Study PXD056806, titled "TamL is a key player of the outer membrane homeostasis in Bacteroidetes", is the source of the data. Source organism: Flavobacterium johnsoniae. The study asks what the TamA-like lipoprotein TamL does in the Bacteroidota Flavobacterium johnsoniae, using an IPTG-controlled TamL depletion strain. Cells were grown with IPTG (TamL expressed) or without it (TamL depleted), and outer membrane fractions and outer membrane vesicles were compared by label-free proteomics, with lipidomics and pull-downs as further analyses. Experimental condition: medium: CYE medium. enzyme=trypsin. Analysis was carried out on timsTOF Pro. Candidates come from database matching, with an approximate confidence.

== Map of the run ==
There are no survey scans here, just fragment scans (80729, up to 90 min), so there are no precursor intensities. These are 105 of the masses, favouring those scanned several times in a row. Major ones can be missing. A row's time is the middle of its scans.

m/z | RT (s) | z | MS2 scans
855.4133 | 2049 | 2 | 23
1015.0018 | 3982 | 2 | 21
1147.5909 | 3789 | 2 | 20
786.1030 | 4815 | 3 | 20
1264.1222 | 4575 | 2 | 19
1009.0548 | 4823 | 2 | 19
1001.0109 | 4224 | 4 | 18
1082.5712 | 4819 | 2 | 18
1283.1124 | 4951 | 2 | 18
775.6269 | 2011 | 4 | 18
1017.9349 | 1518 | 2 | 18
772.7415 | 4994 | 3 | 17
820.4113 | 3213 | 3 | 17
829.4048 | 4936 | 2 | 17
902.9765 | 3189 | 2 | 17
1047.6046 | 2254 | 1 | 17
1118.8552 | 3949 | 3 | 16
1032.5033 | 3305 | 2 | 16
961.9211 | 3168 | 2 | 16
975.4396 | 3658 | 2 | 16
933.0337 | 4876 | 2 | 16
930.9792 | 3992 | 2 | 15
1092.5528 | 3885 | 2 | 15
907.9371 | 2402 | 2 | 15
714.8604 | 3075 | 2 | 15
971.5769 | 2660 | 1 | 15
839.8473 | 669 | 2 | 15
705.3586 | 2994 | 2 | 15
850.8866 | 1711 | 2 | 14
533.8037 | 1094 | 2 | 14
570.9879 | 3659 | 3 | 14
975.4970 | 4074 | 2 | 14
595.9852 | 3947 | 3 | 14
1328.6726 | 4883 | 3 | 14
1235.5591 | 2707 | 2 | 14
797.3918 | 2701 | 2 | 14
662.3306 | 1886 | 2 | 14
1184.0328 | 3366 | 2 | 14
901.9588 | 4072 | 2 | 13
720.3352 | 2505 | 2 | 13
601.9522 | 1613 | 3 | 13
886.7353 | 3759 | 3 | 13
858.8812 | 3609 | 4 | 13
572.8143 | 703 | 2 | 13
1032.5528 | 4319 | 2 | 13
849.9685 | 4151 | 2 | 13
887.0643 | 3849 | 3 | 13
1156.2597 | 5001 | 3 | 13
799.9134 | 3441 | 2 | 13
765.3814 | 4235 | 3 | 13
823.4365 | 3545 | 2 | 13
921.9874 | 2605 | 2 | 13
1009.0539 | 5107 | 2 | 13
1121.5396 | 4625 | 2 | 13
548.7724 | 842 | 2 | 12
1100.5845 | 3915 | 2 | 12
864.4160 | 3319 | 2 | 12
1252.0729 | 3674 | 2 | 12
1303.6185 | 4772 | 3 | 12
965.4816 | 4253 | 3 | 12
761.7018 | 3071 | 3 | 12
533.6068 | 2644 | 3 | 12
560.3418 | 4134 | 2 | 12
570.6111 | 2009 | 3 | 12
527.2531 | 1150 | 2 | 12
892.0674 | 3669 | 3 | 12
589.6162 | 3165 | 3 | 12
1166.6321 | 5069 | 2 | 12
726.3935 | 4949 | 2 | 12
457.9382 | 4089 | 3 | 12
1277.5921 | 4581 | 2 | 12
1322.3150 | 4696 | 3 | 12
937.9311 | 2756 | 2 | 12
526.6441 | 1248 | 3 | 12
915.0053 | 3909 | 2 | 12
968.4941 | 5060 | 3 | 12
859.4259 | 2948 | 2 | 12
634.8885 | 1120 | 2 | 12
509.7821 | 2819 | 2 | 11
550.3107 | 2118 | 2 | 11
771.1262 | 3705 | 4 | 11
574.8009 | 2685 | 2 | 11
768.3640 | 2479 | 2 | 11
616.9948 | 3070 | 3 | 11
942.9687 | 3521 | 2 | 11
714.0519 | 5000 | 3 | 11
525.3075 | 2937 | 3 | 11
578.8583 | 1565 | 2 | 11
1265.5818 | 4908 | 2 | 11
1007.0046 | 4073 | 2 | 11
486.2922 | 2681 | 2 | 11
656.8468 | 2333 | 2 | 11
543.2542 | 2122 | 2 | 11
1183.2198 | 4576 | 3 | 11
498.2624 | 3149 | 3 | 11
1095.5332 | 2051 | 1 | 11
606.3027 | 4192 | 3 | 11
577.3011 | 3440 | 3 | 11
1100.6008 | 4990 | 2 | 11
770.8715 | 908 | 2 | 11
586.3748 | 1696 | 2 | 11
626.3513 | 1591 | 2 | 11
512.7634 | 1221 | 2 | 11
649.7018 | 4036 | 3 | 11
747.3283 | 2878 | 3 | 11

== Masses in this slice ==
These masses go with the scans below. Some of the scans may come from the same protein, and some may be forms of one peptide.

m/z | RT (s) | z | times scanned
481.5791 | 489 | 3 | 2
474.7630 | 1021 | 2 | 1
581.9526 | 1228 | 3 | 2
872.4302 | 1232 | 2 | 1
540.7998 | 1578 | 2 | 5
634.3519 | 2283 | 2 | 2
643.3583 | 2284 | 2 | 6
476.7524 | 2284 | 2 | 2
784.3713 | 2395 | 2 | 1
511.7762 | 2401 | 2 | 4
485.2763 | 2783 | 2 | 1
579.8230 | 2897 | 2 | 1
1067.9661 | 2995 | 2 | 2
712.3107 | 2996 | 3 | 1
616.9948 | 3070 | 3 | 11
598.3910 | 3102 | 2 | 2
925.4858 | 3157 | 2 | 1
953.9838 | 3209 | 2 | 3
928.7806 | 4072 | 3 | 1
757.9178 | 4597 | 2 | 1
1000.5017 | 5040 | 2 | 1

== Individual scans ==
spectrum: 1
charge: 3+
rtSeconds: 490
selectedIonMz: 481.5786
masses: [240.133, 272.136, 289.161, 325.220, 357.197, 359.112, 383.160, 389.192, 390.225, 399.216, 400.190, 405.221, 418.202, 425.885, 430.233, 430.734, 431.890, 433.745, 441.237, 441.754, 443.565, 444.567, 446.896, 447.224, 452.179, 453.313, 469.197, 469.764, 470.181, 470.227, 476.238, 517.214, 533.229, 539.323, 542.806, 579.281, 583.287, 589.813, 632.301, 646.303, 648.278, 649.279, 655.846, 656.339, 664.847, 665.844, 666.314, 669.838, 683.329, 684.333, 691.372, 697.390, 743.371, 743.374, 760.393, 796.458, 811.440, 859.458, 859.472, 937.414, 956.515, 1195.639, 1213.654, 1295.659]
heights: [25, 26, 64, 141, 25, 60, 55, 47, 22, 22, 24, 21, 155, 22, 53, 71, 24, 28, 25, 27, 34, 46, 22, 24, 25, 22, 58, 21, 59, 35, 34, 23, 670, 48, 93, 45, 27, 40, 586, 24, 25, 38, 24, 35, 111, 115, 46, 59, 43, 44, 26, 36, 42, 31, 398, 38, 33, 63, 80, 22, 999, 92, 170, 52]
Peaks accounted for:
mz,ion
289.161,y(2) +NR
418.202,y(3) +E
533.229,y(4) +D
632.301,y(5) +V
760.393,y(6) +K
859.458,y(7) +V
430.233,y(7)^2
956.515,y(8) +P
542.806,y(9)^2 +K
1213.654,y(10) +E
405.221,y(10)^3
664.847,y(11)^2 +D
443.565,y(11)^3
683.329,b(6)
811.440,b(7) +K
272.136,y(2)-NH3
400.190,y(3)-H2O
743.371,y(6)-NH3
469.764,y(8)-H2O^2
1195.639,y(10)-H2O
655.846,y(11)-H2O^2
656.339,y(11)-NH3^2
469.197,b(4)-H2O
470.181,b(4)-NH3
666.314,b(6)-NH3
325.220,KPV internal
453.313,KPVK internal
470.227,DEKP internal
Assignment: NDEKPVKVDENR
Conf.: 0.99
Protein: Biopolymer transporter ExbD (Fjoh_0491, A5FMP2)

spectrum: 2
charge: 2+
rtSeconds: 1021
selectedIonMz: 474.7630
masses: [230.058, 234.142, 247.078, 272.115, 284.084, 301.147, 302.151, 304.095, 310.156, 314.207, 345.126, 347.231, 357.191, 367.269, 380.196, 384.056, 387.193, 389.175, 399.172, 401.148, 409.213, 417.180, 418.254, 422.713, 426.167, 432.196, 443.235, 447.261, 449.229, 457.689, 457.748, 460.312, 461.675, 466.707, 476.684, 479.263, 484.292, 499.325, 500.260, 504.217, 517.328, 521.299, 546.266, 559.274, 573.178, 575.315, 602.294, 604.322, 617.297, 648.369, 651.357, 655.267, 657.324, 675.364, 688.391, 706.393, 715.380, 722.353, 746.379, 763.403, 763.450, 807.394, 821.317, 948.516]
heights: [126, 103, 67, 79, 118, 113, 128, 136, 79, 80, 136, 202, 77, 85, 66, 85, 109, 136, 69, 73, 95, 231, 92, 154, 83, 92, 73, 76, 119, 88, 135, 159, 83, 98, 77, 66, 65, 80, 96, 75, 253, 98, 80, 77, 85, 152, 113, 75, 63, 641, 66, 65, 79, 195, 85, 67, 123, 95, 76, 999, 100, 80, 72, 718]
Peaks accounted for:
mz,ion
234.142,y(2) +SK
347.231,y(3) +I
460.312,y(4) +L
517.328,y(5) +G
648.369,y(6) +M
763.403,y(7) +D
301.147,b(3) +GKD
432.196,b(4) +M
602.294,b(6) +GL
715.380,b(7) +I
499.325,y(5)-H2O
746.379,y(7)-NH3
948.516,precursor
302.151,MGL internal
304.095,DMG internal
314.207,LIS internal
417.180,DMGL internal
Assignment: GKDMGLISK
Conf.: 0.99
Protein: Isoleucine--tRNA ligase (ileS, A5FM29)

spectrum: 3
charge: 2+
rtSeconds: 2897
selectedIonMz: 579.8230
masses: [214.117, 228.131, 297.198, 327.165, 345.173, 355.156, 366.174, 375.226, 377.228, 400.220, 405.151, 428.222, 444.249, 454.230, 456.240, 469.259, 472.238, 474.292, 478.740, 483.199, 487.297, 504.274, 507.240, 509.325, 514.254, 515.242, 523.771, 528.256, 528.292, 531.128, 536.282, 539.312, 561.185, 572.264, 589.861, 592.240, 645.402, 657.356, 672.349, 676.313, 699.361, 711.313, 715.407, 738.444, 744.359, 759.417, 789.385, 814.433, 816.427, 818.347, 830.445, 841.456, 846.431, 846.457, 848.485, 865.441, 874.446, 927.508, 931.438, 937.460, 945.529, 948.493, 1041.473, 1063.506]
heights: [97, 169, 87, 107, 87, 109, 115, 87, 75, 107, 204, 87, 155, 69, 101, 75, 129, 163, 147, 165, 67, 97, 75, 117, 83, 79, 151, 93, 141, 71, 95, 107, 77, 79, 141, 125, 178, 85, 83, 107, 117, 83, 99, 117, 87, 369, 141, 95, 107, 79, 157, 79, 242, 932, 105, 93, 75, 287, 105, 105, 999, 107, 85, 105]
Peaks accounted for:
mz,ion
375.226,y(3) +LDK
474.292,y(4) +V
759.417,y(7) +N(+0.98)GL
846.457,y(8) +S
945.529,y(9) +V
214.117,b(2) +NV
400.220,b(4) +VS
515.242,b(5) +N(+0.98)
572.264,b(6) +G
927.508,y(9)-H2O
Assignment: NVVSN(+0.98)GLVLDK
Conf.: 0.95
Protein: Isoleucine--tRNA ligase (ileS, A5FM29)

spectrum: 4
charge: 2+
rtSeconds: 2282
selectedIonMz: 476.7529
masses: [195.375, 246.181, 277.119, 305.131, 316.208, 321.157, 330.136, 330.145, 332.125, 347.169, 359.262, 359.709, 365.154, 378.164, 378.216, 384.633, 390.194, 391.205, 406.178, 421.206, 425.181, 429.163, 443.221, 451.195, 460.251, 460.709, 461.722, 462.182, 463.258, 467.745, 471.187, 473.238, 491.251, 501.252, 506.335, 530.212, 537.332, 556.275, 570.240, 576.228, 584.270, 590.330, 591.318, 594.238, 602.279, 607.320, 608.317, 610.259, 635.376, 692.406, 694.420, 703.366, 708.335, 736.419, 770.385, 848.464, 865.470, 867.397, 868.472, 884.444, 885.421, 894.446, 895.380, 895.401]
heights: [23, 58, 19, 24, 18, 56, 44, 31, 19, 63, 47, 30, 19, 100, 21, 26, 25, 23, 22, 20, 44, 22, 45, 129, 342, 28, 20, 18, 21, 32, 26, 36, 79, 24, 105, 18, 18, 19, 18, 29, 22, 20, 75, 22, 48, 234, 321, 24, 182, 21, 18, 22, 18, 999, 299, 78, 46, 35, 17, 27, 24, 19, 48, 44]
Peaks accounted for:
mz,ion
246.181,y(2) +VK
359.262,y(3) +L
506.335,y(4) +F
635.376,y(5) +E
736.419,y(6) +T
865.470,y(7) +E
594.238,b(5)
359.709,y(6)-H2O^2
429.163,b(4)-H2O
576.228,b(5)-H2O
467.745,precursor-H2O^2
378.164,TEF internal
491.251,TEFL internal
Assignment: SETEFLVK
Conf.: 0.99
Protein: Hypothetical lipoprotein (Fjoh_3417, A5FEE3)

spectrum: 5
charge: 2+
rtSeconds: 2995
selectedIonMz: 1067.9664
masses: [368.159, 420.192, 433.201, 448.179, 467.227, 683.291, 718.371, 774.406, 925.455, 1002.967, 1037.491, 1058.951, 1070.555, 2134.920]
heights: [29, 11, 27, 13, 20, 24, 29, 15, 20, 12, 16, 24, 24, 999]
Peaks accounted for:
mz,ion
433.201,y(4)
774.406,y(7) +NVK
368.159,b(3) +GYF
467.227,b(4) +V
683.291,b(6) +SE
1058.951,precursor-H2O^2
2134.920,precursor
Assignment: GYFVSEDDADFDNVKNGDK
Conf.: 0.90
Protein: Isoleucine--tRNA ligase (ileS, A5FM29)

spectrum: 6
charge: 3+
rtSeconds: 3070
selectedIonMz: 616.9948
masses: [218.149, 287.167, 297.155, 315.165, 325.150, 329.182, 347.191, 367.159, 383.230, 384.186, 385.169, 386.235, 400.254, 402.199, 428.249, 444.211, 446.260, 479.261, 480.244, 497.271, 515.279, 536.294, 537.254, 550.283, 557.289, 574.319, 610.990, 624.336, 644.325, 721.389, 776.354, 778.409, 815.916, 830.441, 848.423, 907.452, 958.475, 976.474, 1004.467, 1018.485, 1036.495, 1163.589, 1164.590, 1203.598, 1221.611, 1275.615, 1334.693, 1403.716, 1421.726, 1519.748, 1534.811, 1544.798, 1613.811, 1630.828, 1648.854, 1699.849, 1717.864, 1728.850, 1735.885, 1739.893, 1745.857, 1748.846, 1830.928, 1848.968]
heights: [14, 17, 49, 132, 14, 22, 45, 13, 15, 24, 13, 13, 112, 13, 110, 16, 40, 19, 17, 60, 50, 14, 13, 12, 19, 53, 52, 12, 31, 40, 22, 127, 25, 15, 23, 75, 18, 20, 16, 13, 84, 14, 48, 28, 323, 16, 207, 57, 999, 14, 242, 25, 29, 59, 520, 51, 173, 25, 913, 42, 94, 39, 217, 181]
Peaks accounted for:
mz,ion
218.149,y(2) +AK
347.191,y(3) +E
446.260,y(4) +V
574.319,y(5) +Q
721.389,y(6) +F
778.409,y(7) +G
907.452,y(8) +E
1036.495,y(9) +E
1164.590,y(10) +K
1221.611,y(11) +G
1334.693,y(12) +I
1421.726,y(13) +S
1534.811,y(14) +I
1648.854,y(15) +N
1735.885,y(16) +S
315.165,b(3) +ISN
428.249,b(4) +I
515.279,b(5) +S
1403.716,b(13)
329.182,y(3)-H2O
557.289,y(5)-NH3
1018.485,y(9)-H2O
1203.598,y(11)-H2O
1717.864,y(16)-H2O
297.155,b(3)-H2O
497.271,b(5)-H2O
1613.811,b(15)-H2O
400.254,a(4)
610.990,precursor-H2O^3
1848.968,precursor
402.199,SNIS internal
444.211,GKEE internal
Assignment: ISNISIGKEEGFQVEAK
Conf.: 0.99
Protein: Hypothetical lipoprotein (Fjoh_3417, A5FEE3)

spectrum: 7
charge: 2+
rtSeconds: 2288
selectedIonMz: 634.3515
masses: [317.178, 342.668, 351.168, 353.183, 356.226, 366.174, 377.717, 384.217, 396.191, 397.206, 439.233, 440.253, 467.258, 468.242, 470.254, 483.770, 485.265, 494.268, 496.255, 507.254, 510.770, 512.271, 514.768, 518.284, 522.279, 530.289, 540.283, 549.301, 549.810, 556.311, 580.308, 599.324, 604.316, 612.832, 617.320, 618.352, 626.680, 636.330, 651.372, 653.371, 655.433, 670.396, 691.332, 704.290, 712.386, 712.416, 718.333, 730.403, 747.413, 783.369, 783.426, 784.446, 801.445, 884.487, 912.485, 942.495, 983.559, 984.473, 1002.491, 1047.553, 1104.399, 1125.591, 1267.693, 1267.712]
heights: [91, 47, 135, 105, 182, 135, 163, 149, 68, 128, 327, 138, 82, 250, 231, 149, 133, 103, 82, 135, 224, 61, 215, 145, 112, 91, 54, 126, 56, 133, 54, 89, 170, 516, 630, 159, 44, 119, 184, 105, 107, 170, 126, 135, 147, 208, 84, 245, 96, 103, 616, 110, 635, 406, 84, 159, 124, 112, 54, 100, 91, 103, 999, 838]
Peaks accounted for:
mz,ion
530.289,y(6)
617.320,y(7) +S
730.403,y(8) +I
801.445,y(9) +A
884.487,y(10) +T(-18.01)
983.559,y(11) +V
549.301,y(12)^2 +N
384.217,b(4)
467.258,b(5) +T(-18.01)
651.372,b(7) +AI
512.271,y(6)-H2O
599.324,y(7)-H2O
712.386,y(8)-H2O
783.426,y(9)-H2O
483.770,y(11)-NH3^2
540.283,y(12)-H2O^2
1047.553,b(12)-NH3
356.226,a(4)
1267.693,precursor
Assignment: AVNVT(-18.01)AISGPATGK
Conf.: 0.50
Protein: Hypothetical lipoprotein (Fjoh_3417, A5FEE3), if the peptide is right

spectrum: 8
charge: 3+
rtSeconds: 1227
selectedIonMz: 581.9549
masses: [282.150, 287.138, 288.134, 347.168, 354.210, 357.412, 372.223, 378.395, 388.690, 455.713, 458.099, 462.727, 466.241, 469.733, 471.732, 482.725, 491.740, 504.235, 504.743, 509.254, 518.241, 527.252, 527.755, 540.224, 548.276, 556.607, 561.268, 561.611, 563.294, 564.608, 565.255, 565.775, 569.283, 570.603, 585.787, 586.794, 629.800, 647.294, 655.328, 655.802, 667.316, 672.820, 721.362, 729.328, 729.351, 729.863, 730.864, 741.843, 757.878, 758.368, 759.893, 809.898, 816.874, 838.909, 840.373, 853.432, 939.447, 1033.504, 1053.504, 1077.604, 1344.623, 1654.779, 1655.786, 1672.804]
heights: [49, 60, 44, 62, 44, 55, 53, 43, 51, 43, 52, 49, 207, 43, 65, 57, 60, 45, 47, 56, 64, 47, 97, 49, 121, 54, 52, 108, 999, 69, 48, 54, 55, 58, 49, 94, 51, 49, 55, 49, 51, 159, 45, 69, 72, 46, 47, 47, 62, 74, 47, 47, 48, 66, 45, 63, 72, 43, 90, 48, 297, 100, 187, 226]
Peaks accounted for:
mz,ion
466.241,y(4)
563.294,y(5) +P
282.150,y(5)^2
1033.504,y(9)
585.787,y(10)^2 +H
1344.623,y(12) +SS
672.820,y(12)^2
729.351,y(13)^2 +L
757.878,y(14)^2 +G
1672.804,y(16) +GT
287.138,b(4)
840.373,b(9)
939.447,b(10) +V
1053.504,b(11) +N
527.252,b(11)^2
1654.779,y(16)-H2O
1655.786,y(16)-NH3
347.168,b(8)-H2O^2
518.241,b(11)-H2O^2
Assignment: AGTGLSSHEVNQPGAYR
Conf.: 0.99
Protein: Isoleucine--tRNA ligase (ileS, A5FM29)

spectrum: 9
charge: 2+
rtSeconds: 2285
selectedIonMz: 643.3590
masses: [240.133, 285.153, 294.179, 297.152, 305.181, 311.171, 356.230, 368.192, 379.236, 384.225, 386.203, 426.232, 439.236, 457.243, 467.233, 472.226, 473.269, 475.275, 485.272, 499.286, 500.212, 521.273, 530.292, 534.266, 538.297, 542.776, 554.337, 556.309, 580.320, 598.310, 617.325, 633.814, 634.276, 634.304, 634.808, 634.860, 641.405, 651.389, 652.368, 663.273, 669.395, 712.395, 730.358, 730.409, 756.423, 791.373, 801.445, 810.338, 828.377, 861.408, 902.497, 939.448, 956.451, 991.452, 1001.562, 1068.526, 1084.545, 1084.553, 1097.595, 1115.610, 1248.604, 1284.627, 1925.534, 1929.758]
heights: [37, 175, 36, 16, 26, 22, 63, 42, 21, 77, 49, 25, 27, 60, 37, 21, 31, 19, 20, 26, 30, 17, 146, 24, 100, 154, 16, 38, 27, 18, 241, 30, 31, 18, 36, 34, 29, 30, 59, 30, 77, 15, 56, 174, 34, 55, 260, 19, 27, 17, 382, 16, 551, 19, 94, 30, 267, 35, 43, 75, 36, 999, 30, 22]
Peaks accounted for:
mz,ion
305.181,y(3) +TGK
473.269,y(5) +PA
530.292,y(6) +G
617.325,y(7) +S
730.409,y(8) +I
801.445,y(9) +A
902.497,y(10) +T
1001.562,y(11) +V
1115.610,y(12) +N
285.153,b(3) +AVN
384.225,b(4) +V
485.272,b(5) +T
556.309,b(6) +A
669.395,b(7) +I
756.423,b(8) +S
712.395,y(8)-H2O
1097.595,y(12)-H2O
538.297,b(6)-H2O
651.389,b(7)-H2O
652.368,b(7)-NH3
356.230,a(4)
386.203,NVTA internal
Assignment: AVNVTAISGPATGK
Conf.: 0.99
Protein: Hypothetical lipoprotein (Fjoh_3417, A5FEE3)
Probable second peptide in the scan: AEKPESWYFK/2 at m/z 642.82, with y(2) 294.179, b(4) 426.232, y(3) 457.243, y(5) 730.358, y(7) 956.451, b(8) 991.452, y(8) 1084.545

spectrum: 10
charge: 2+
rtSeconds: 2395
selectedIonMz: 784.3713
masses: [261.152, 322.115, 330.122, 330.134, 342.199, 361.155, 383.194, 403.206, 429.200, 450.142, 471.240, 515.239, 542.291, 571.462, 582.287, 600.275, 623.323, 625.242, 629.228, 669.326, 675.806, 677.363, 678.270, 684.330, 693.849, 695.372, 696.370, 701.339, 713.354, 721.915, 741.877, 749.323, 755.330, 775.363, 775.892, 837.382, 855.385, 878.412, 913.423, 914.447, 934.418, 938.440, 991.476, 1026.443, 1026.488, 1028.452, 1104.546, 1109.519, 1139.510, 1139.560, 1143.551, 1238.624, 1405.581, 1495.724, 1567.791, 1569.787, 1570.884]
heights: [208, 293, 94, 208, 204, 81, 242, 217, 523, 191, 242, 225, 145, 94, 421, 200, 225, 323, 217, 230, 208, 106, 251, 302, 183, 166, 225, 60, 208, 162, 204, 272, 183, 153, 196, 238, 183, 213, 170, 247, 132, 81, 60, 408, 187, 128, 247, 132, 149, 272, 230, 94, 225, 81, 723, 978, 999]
Peaks accounted for:
mz,ion
261.152,y(2) +NK
582.287,y(5) +SYA
695.372,y(6) +I
1026.488,y(9) +NGC(+57.02)
1139.560,y(10) +I
1238.624,y(11) +V
684.330,y(12)^2 +E
330.134,b(3) +AEE
429.200,b(4) +V
542.291,b(5) +I
713.354,b(7) +NG
677.363,y(6)-H2O
837.382,y(7)-H2O
775.363,precursor-H2O^2
361.155,C(+57.02)IS internal
Assignment: AEEVINGC(+57.02)ISYANK
Conf.: 0.99
Protein: LAO/AO transport system ATPase (Fjoh_5021, A5F9V3)

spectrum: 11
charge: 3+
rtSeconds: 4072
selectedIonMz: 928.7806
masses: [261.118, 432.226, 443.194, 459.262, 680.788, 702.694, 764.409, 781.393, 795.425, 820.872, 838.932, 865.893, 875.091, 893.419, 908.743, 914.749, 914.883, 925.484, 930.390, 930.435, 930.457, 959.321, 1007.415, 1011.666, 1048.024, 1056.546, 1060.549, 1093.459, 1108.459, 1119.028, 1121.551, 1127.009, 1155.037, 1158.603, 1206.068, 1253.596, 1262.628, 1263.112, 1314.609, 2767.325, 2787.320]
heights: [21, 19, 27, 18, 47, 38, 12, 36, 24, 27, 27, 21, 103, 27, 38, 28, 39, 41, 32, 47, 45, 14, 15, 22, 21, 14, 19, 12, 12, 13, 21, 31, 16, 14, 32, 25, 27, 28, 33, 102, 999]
Peaks accounted for:
mz,ion
459.262,y(4)
1056.546,y(9)
838.932,y(15)^2
1127.009,y(20)^2
1206.068,y(22)^2 +GT
1262.628,y(23)^2 +I
261.118,b(2) +YP
1007.415,b(9)
1108.459,b(10) +T
781.393,y(14)-H2O^2
1253.596,y(23)-H2O^2
1155.037,b(21)-NH3^2
Assignment: YPIGTC(+57.02)AN(+0.98)ETPTALHTVYTFSPQSK
Conf.: 0.75
Protein: Hypothetical lipoprotein (Fjoh_3417, A5FEE3), if the peptide is right

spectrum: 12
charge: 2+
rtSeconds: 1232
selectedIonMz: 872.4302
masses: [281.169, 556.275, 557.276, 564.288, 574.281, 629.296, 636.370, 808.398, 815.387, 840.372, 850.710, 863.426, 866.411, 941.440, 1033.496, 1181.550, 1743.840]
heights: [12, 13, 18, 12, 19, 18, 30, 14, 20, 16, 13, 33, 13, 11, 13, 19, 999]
Peaks accounted for:
mz,ion
1033.496,y(9)
629.296,y(11)^2 +SH
808.398,y(15)^2
574.281,b(7)
840.372,b(9) +HE
1181.550,b(12) +VNQ
556.275,b(7)-H2O
863.426,precursor-H2O^2
1743.840,precursor
Assignment: AGTGLSSHEVNQPGAYR
Conf.: 0.90
Protein: Isoleucine--tRNA ligase (ileS, A5FM29)

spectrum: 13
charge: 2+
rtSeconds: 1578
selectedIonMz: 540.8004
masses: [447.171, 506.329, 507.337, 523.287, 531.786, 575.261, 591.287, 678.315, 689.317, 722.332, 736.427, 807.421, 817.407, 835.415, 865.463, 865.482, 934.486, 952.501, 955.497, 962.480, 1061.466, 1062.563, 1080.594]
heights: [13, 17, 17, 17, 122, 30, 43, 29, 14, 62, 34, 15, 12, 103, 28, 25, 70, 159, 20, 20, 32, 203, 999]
Relative to scan 4, the neutral mass is about 128.09 Da heavier. The peaks in common include scan 4's y(4), y(6) and y(7). Moved by the same mass: that scan's b(5) to 722.332 (b(6) here).
Peaks accounted for:
mz,ion
506.329,y(4)
736.427,y(6) +TE
865.463,y(7) +E
952.501,y(8) +S
575.261,b(5)
722.332,b(6) +F
835.415,b(7) +L
934.486,b(8) +V
817.407,b(7)-H2O
807.421,a(7)
531.786,precursor-H2O^2
1080.594,precursor
447.171,SETE internal
Assignment: KSETEFLVK
Conf.: 0.99
Protein: Hypothetical lipoprotein (Fjoh_3417, A5FEE3)

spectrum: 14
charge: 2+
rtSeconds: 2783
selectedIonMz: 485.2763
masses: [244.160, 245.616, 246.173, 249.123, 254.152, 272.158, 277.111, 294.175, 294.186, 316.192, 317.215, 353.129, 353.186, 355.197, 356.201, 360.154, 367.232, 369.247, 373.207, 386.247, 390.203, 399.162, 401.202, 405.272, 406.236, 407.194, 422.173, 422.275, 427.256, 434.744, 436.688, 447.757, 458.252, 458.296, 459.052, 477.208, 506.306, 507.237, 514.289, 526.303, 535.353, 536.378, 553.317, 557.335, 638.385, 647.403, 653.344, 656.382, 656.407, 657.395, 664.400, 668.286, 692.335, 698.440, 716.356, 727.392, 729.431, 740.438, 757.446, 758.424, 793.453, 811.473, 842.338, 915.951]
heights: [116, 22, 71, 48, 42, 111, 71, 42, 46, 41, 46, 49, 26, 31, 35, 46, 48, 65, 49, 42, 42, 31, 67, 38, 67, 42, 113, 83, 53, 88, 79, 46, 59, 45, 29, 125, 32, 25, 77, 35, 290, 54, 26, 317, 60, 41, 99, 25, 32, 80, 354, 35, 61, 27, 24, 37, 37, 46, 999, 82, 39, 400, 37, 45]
Peaks accounted for:
mz,ion
294.186,y(2) +FK
422.275,y(3) +K
535.353,y(4) +I
664.400,y(5) +E
811.473,y(6) +F
406.236,y(6)^2
793.453,y(6)-H2O
447.757,y(7)-H2O^2
390.203,FEI internal
Assignment: GTFEIKFK
Conf.: 0.98
Protein: Hypothetical lipoprotein (Fjoh_3417, A5FEE3)

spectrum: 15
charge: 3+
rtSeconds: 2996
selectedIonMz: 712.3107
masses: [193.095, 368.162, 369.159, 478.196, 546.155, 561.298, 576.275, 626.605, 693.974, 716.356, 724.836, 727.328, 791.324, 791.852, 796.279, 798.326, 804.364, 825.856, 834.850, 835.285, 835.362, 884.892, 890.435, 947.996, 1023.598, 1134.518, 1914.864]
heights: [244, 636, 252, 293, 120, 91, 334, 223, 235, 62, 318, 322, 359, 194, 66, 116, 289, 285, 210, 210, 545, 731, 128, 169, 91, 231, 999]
Peaks accounted for:
mz,ion
561.298,y(5)
576.275,y(10)^2
791.324,y(14)^2
834.850,y(15)^2 +S
1914.864,y(17) +FV
368.162,b(3) +GYF
798.326,b(7)
1134.518,y(10)-NH3
825.856,y(15)-H2O^2
193.095,a(2)
Assignment: GYFVSEDDADFDNVKNGDK
Conf.: 0.90
Protein: Isoleucine--tRNA ligase (ileS, A5FM29)

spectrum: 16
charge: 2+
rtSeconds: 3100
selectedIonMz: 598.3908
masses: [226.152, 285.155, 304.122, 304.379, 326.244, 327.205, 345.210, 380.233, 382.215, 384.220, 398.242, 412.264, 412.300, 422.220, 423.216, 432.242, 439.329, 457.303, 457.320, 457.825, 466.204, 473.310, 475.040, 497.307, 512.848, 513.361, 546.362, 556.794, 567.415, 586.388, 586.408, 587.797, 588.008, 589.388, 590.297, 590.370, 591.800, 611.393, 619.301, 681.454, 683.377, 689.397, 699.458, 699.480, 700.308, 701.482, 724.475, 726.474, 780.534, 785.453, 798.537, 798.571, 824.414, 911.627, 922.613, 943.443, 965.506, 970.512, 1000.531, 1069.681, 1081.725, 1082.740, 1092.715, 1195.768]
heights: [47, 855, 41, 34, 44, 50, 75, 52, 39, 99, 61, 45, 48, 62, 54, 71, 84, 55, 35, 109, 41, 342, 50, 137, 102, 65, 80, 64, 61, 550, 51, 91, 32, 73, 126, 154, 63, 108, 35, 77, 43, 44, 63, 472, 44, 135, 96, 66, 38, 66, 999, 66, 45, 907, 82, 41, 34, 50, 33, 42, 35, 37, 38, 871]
Peaks accounted for:
mz,ion
345.210,y(3) +PTK
473.310,y(4) +K
586.388,y(5) +I
699.480,y(6) +I
798.537,y(7) +V
911.627,y(8) +I
1081.725,y(10) +GI
285.155,b(3) +NGI
398.242,b(4) +I
497.307,b(5) +V
327.205,y(3)-H2O
681.454,y(6)-H2O
780.534,y(7)-H2O
380.233,b(4)-H2O
589.388,precursor-H2O^2
1195.768,precursor
226.152,KP internal
326.244,IIV internal
439.329,IIVI internal
Assignment: NGIIVIIKPTK
Conf.: 0.99
Protein: Biopolymer transporter ExbD (Fjoh_0491, A5FMP2)

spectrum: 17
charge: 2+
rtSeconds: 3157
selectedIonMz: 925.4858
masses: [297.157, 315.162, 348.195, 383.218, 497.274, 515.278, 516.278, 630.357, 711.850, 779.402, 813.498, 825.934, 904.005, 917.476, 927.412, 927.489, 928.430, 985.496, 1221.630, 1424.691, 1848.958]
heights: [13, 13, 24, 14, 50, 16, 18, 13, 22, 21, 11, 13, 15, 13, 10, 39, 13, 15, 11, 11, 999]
Peaks accounted for:
mz,ion
1221.630,y(11)
315.162,b(3) +ISN
515.278,b(5) +IS
813.498,b(8) +IGK
297.157,b(3)-H2O
497.274,b(5)-H2O
516.278,b(5) M+1
Assignment: ISNISIGKEEGFQVEAK via the M+1 peak
Conf.: 0.45
Other candidates: ISNISIGKEEGFQ(+0.98)VEAK (0.25)
Protein: Hypothetical lipoprotein (Fjoh_3417, A5FEE3), if the peptide is right

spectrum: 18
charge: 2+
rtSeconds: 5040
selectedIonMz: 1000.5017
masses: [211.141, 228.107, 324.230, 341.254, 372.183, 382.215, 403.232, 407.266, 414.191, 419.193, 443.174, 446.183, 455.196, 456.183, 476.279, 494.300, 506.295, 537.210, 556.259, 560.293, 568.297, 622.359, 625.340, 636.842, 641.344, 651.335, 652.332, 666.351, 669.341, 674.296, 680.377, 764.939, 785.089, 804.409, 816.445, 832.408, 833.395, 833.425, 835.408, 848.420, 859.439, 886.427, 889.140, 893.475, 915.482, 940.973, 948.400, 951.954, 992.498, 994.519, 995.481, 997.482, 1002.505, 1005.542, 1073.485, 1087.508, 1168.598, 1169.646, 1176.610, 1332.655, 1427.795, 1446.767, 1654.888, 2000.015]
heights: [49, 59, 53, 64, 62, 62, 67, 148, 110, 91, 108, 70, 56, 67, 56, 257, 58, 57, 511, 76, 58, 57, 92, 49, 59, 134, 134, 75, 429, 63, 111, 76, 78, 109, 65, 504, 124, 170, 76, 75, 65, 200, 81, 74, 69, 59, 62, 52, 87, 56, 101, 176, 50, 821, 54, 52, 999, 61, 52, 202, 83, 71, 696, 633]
Peaks accounted for:
mz,ion
407.266,y(3) +FIK
680.377,y(5) +SW
1005.542,y(8) +PLD
1168.598,y(9) +Y
1654.888,y(13)
443.174,b(4)
556.259,b(5) +L
669.341,b(6) +L
832.408,b(7) +Y
995.481,b(8) +Y
940.973,y(15)-H2O^2
651.335,b(6)-H2O
804.409,a(7)
2000.015,precursor
324.230,PLL internal
Assignment: TDEPLLYYPLDSWFIK
Conf.: 0.98
Protein: Isoleucine--tRNA ligase (ileS, A5FM29)

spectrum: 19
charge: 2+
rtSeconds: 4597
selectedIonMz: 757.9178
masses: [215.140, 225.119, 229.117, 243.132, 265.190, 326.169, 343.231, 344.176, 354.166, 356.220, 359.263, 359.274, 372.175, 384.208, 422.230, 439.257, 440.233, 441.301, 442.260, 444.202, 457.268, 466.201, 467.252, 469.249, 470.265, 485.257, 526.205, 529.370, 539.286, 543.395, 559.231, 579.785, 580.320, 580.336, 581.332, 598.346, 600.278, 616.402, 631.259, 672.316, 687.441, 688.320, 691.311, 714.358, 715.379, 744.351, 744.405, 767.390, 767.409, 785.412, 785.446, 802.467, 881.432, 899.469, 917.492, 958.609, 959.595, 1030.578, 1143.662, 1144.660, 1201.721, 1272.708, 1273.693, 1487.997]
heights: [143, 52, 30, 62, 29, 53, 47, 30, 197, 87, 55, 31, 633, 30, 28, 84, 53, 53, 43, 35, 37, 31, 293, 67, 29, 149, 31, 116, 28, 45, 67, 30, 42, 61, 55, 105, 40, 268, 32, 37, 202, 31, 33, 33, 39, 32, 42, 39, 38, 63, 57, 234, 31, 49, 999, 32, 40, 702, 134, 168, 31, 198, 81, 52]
Peaks accounted for:
mz,ion
359.263,y(3) +LVK
529.370,y(5) +GI
616.402,y(6) +S
687.441,y(7) +A
802.467,y(8) +D
917.492,y(9) +D
1030.578,y(10) +L
1143.662,y(11) +L
1272.708,y(12) +E
243.132,b(2) +EI
372.175,b(3) +E
485.257,b(4) +L
598.346,b(5) +L
785.446,y(8)-NH3
225.119,b(2)-H2O
354.166,b(3)-H2O
467.252,b(4)-H2O
580.336,b(5)-H2O
881.432,b(8)-H2O
215.140,a(2)
344.176,a(3)
457.268,a(4)
229.117,LD internal
356.220,IEL internal
1144.660,y(11) M+1
Assignment: EIELLDDASGILVK
Conf.: 0.99
Protein: Isoleucine--tRNA ligase (ileS, A5FM29)

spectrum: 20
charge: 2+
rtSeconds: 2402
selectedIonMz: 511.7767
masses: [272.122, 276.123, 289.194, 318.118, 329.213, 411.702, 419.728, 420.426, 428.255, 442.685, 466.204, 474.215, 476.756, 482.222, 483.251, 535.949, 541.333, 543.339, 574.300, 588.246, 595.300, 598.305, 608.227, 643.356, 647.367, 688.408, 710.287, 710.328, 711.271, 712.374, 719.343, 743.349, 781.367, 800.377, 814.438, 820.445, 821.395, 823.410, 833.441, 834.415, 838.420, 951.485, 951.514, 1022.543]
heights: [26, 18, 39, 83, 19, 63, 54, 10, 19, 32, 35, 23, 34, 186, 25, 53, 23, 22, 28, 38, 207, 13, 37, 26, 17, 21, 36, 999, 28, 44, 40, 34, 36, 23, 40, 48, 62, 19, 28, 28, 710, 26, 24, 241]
Peaks accounted for:
mz,ion
482.222,y(3) +FC(+57.02)R
595.300,y(4) +I
710.328,y(5) +D
838.420,y(6) +K
951.514,y(7) +I
428.255,b(4)
541.333,b(5) +I
688.408,b(6) +F
318.118,y(2)-NH3
821.395,y(6)-NH3
1022.543,precursor
Assignment: AIKDIFC(+57.02)R
Conf.: 0.99
Protein: Isoleucine--tRNA ligase (ileS, A5FM29)

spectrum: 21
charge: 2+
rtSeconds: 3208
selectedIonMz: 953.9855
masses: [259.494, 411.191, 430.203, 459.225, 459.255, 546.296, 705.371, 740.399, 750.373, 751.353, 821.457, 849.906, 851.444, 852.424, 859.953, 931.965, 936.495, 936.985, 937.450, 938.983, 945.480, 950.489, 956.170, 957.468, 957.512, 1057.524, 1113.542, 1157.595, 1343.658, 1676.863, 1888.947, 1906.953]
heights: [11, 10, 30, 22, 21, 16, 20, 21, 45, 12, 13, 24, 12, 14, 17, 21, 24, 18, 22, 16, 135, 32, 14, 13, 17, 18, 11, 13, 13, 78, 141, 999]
Peaks accounted for:
mz,ion
459.255,y(4)
546.296,y(5) +S
957.468,y(8) +YTF
1157.595,y(10) +TV
1676.863,y(15)
750.373,b(7)
950.489,b(9) +TV
1113.542,b(10) +Y
411.191,b(4)-H2O
1343.658,b(12)-H2O
945.480,precursor-NH3^2
1906.953,precursor
Assignment: ETPTALHTVYTFSPQSK
Conf.: 0.90
Protein: Hypothetical lipoprotein (Fjoh_3417, A5FEE3)

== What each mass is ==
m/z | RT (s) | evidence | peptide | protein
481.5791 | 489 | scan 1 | NDEKPVKVDENR | Biopolymer transporter ExbD (A5FMP2)
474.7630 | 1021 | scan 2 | GKDMGLISK | ileS
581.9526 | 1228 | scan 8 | AGTGLSSHEVNQPGAYR | ileS
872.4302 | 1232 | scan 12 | AGTGLSSHEVNQPGAYR | ileS
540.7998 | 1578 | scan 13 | KSETEFLVK | Hypothetical lipoprotein (A5FEE3)
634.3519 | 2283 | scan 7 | AVNVT(-18.01)AISGPATGK (uncertain) | Hypothetical lipoprotein (A5FEE3), if the peptide is right
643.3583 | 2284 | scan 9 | AVNVTAISGPATGK | Hypothetical lipoprotein (A5FEE3)
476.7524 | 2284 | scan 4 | SETEFLVK | Hypothetical lipoprotein (A5FEE3)
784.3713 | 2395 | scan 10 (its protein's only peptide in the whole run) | AEEVINGC(+57.02)ISYANK | LAO/AO transport system ATPase (A5F9V3) (rests on one peptide)
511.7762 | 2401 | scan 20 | AIKDIFC(+57.02)R | ileS
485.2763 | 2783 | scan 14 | GTFEIKFK | Hypothetical lipoprotein (A5FEE3)
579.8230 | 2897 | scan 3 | NVVSN(+0.98)GLVLDK | ileS
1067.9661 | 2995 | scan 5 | GYFVSEDDADFDNVKNGDK | ileS
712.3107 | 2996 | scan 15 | GYFVSEDDADFDNVKNGDK | ileS
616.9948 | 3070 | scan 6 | ISNISIGKEEGFQVEAK | Hypothetical lipoprotein (A5FEE3)
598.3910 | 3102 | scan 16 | NGIIVIIKPTK | Biopolymer transporter ExbD (A5FMP2)
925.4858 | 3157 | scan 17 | ISNISIGKEEGFQVEAK via the M+1 peak (only a guess) | Hypothetical lipoprotein (A5FEE3), if the peptide is right
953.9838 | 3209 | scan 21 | ETPTALHTVYTFSPQSK | Hypothetical lipoprotein (A5FEE3)
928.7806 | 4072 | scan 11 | YPIGTC(+57.02)AN(+0.98)ETPTALHTVYTFSPQSK (uncertain) | Hypothetical lipoprotein (A5FEE3), if the peptide is right
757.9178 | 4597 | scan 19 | EIELLDDASGILVK | ileS
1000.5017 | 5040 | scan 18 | TDEPLLYYPLDSWFIK | ileS

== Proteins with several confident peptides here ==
- Scans 1 and 16: 2 peptides of Biopolymer transporter ExbD (Fjoh_0491, A5FMP2). These scans cover residues 65-76 and 135-145 of its 184 residues.
- Scans 2, 3, 5, 8, 12, 15, 18, 19 and 20: 7 peptides of Isoleucine--tRNA ligase (ileS, A5FM29). These scans cover residues 65-72, 187-203, 287-305, 459-474, 668-678, 950-963 and 977-985 of its 1133 residues.
- Scans 4, 6, 9, 13, 14 and 21: 6 peptides of Hypothetical lipoprotein (Fjoh_3417, A5FEE3). These scans cover residues 39-52, 75-91 and 100-133 of its 138 residues. Scans 7, 11 and 17 may belong here too.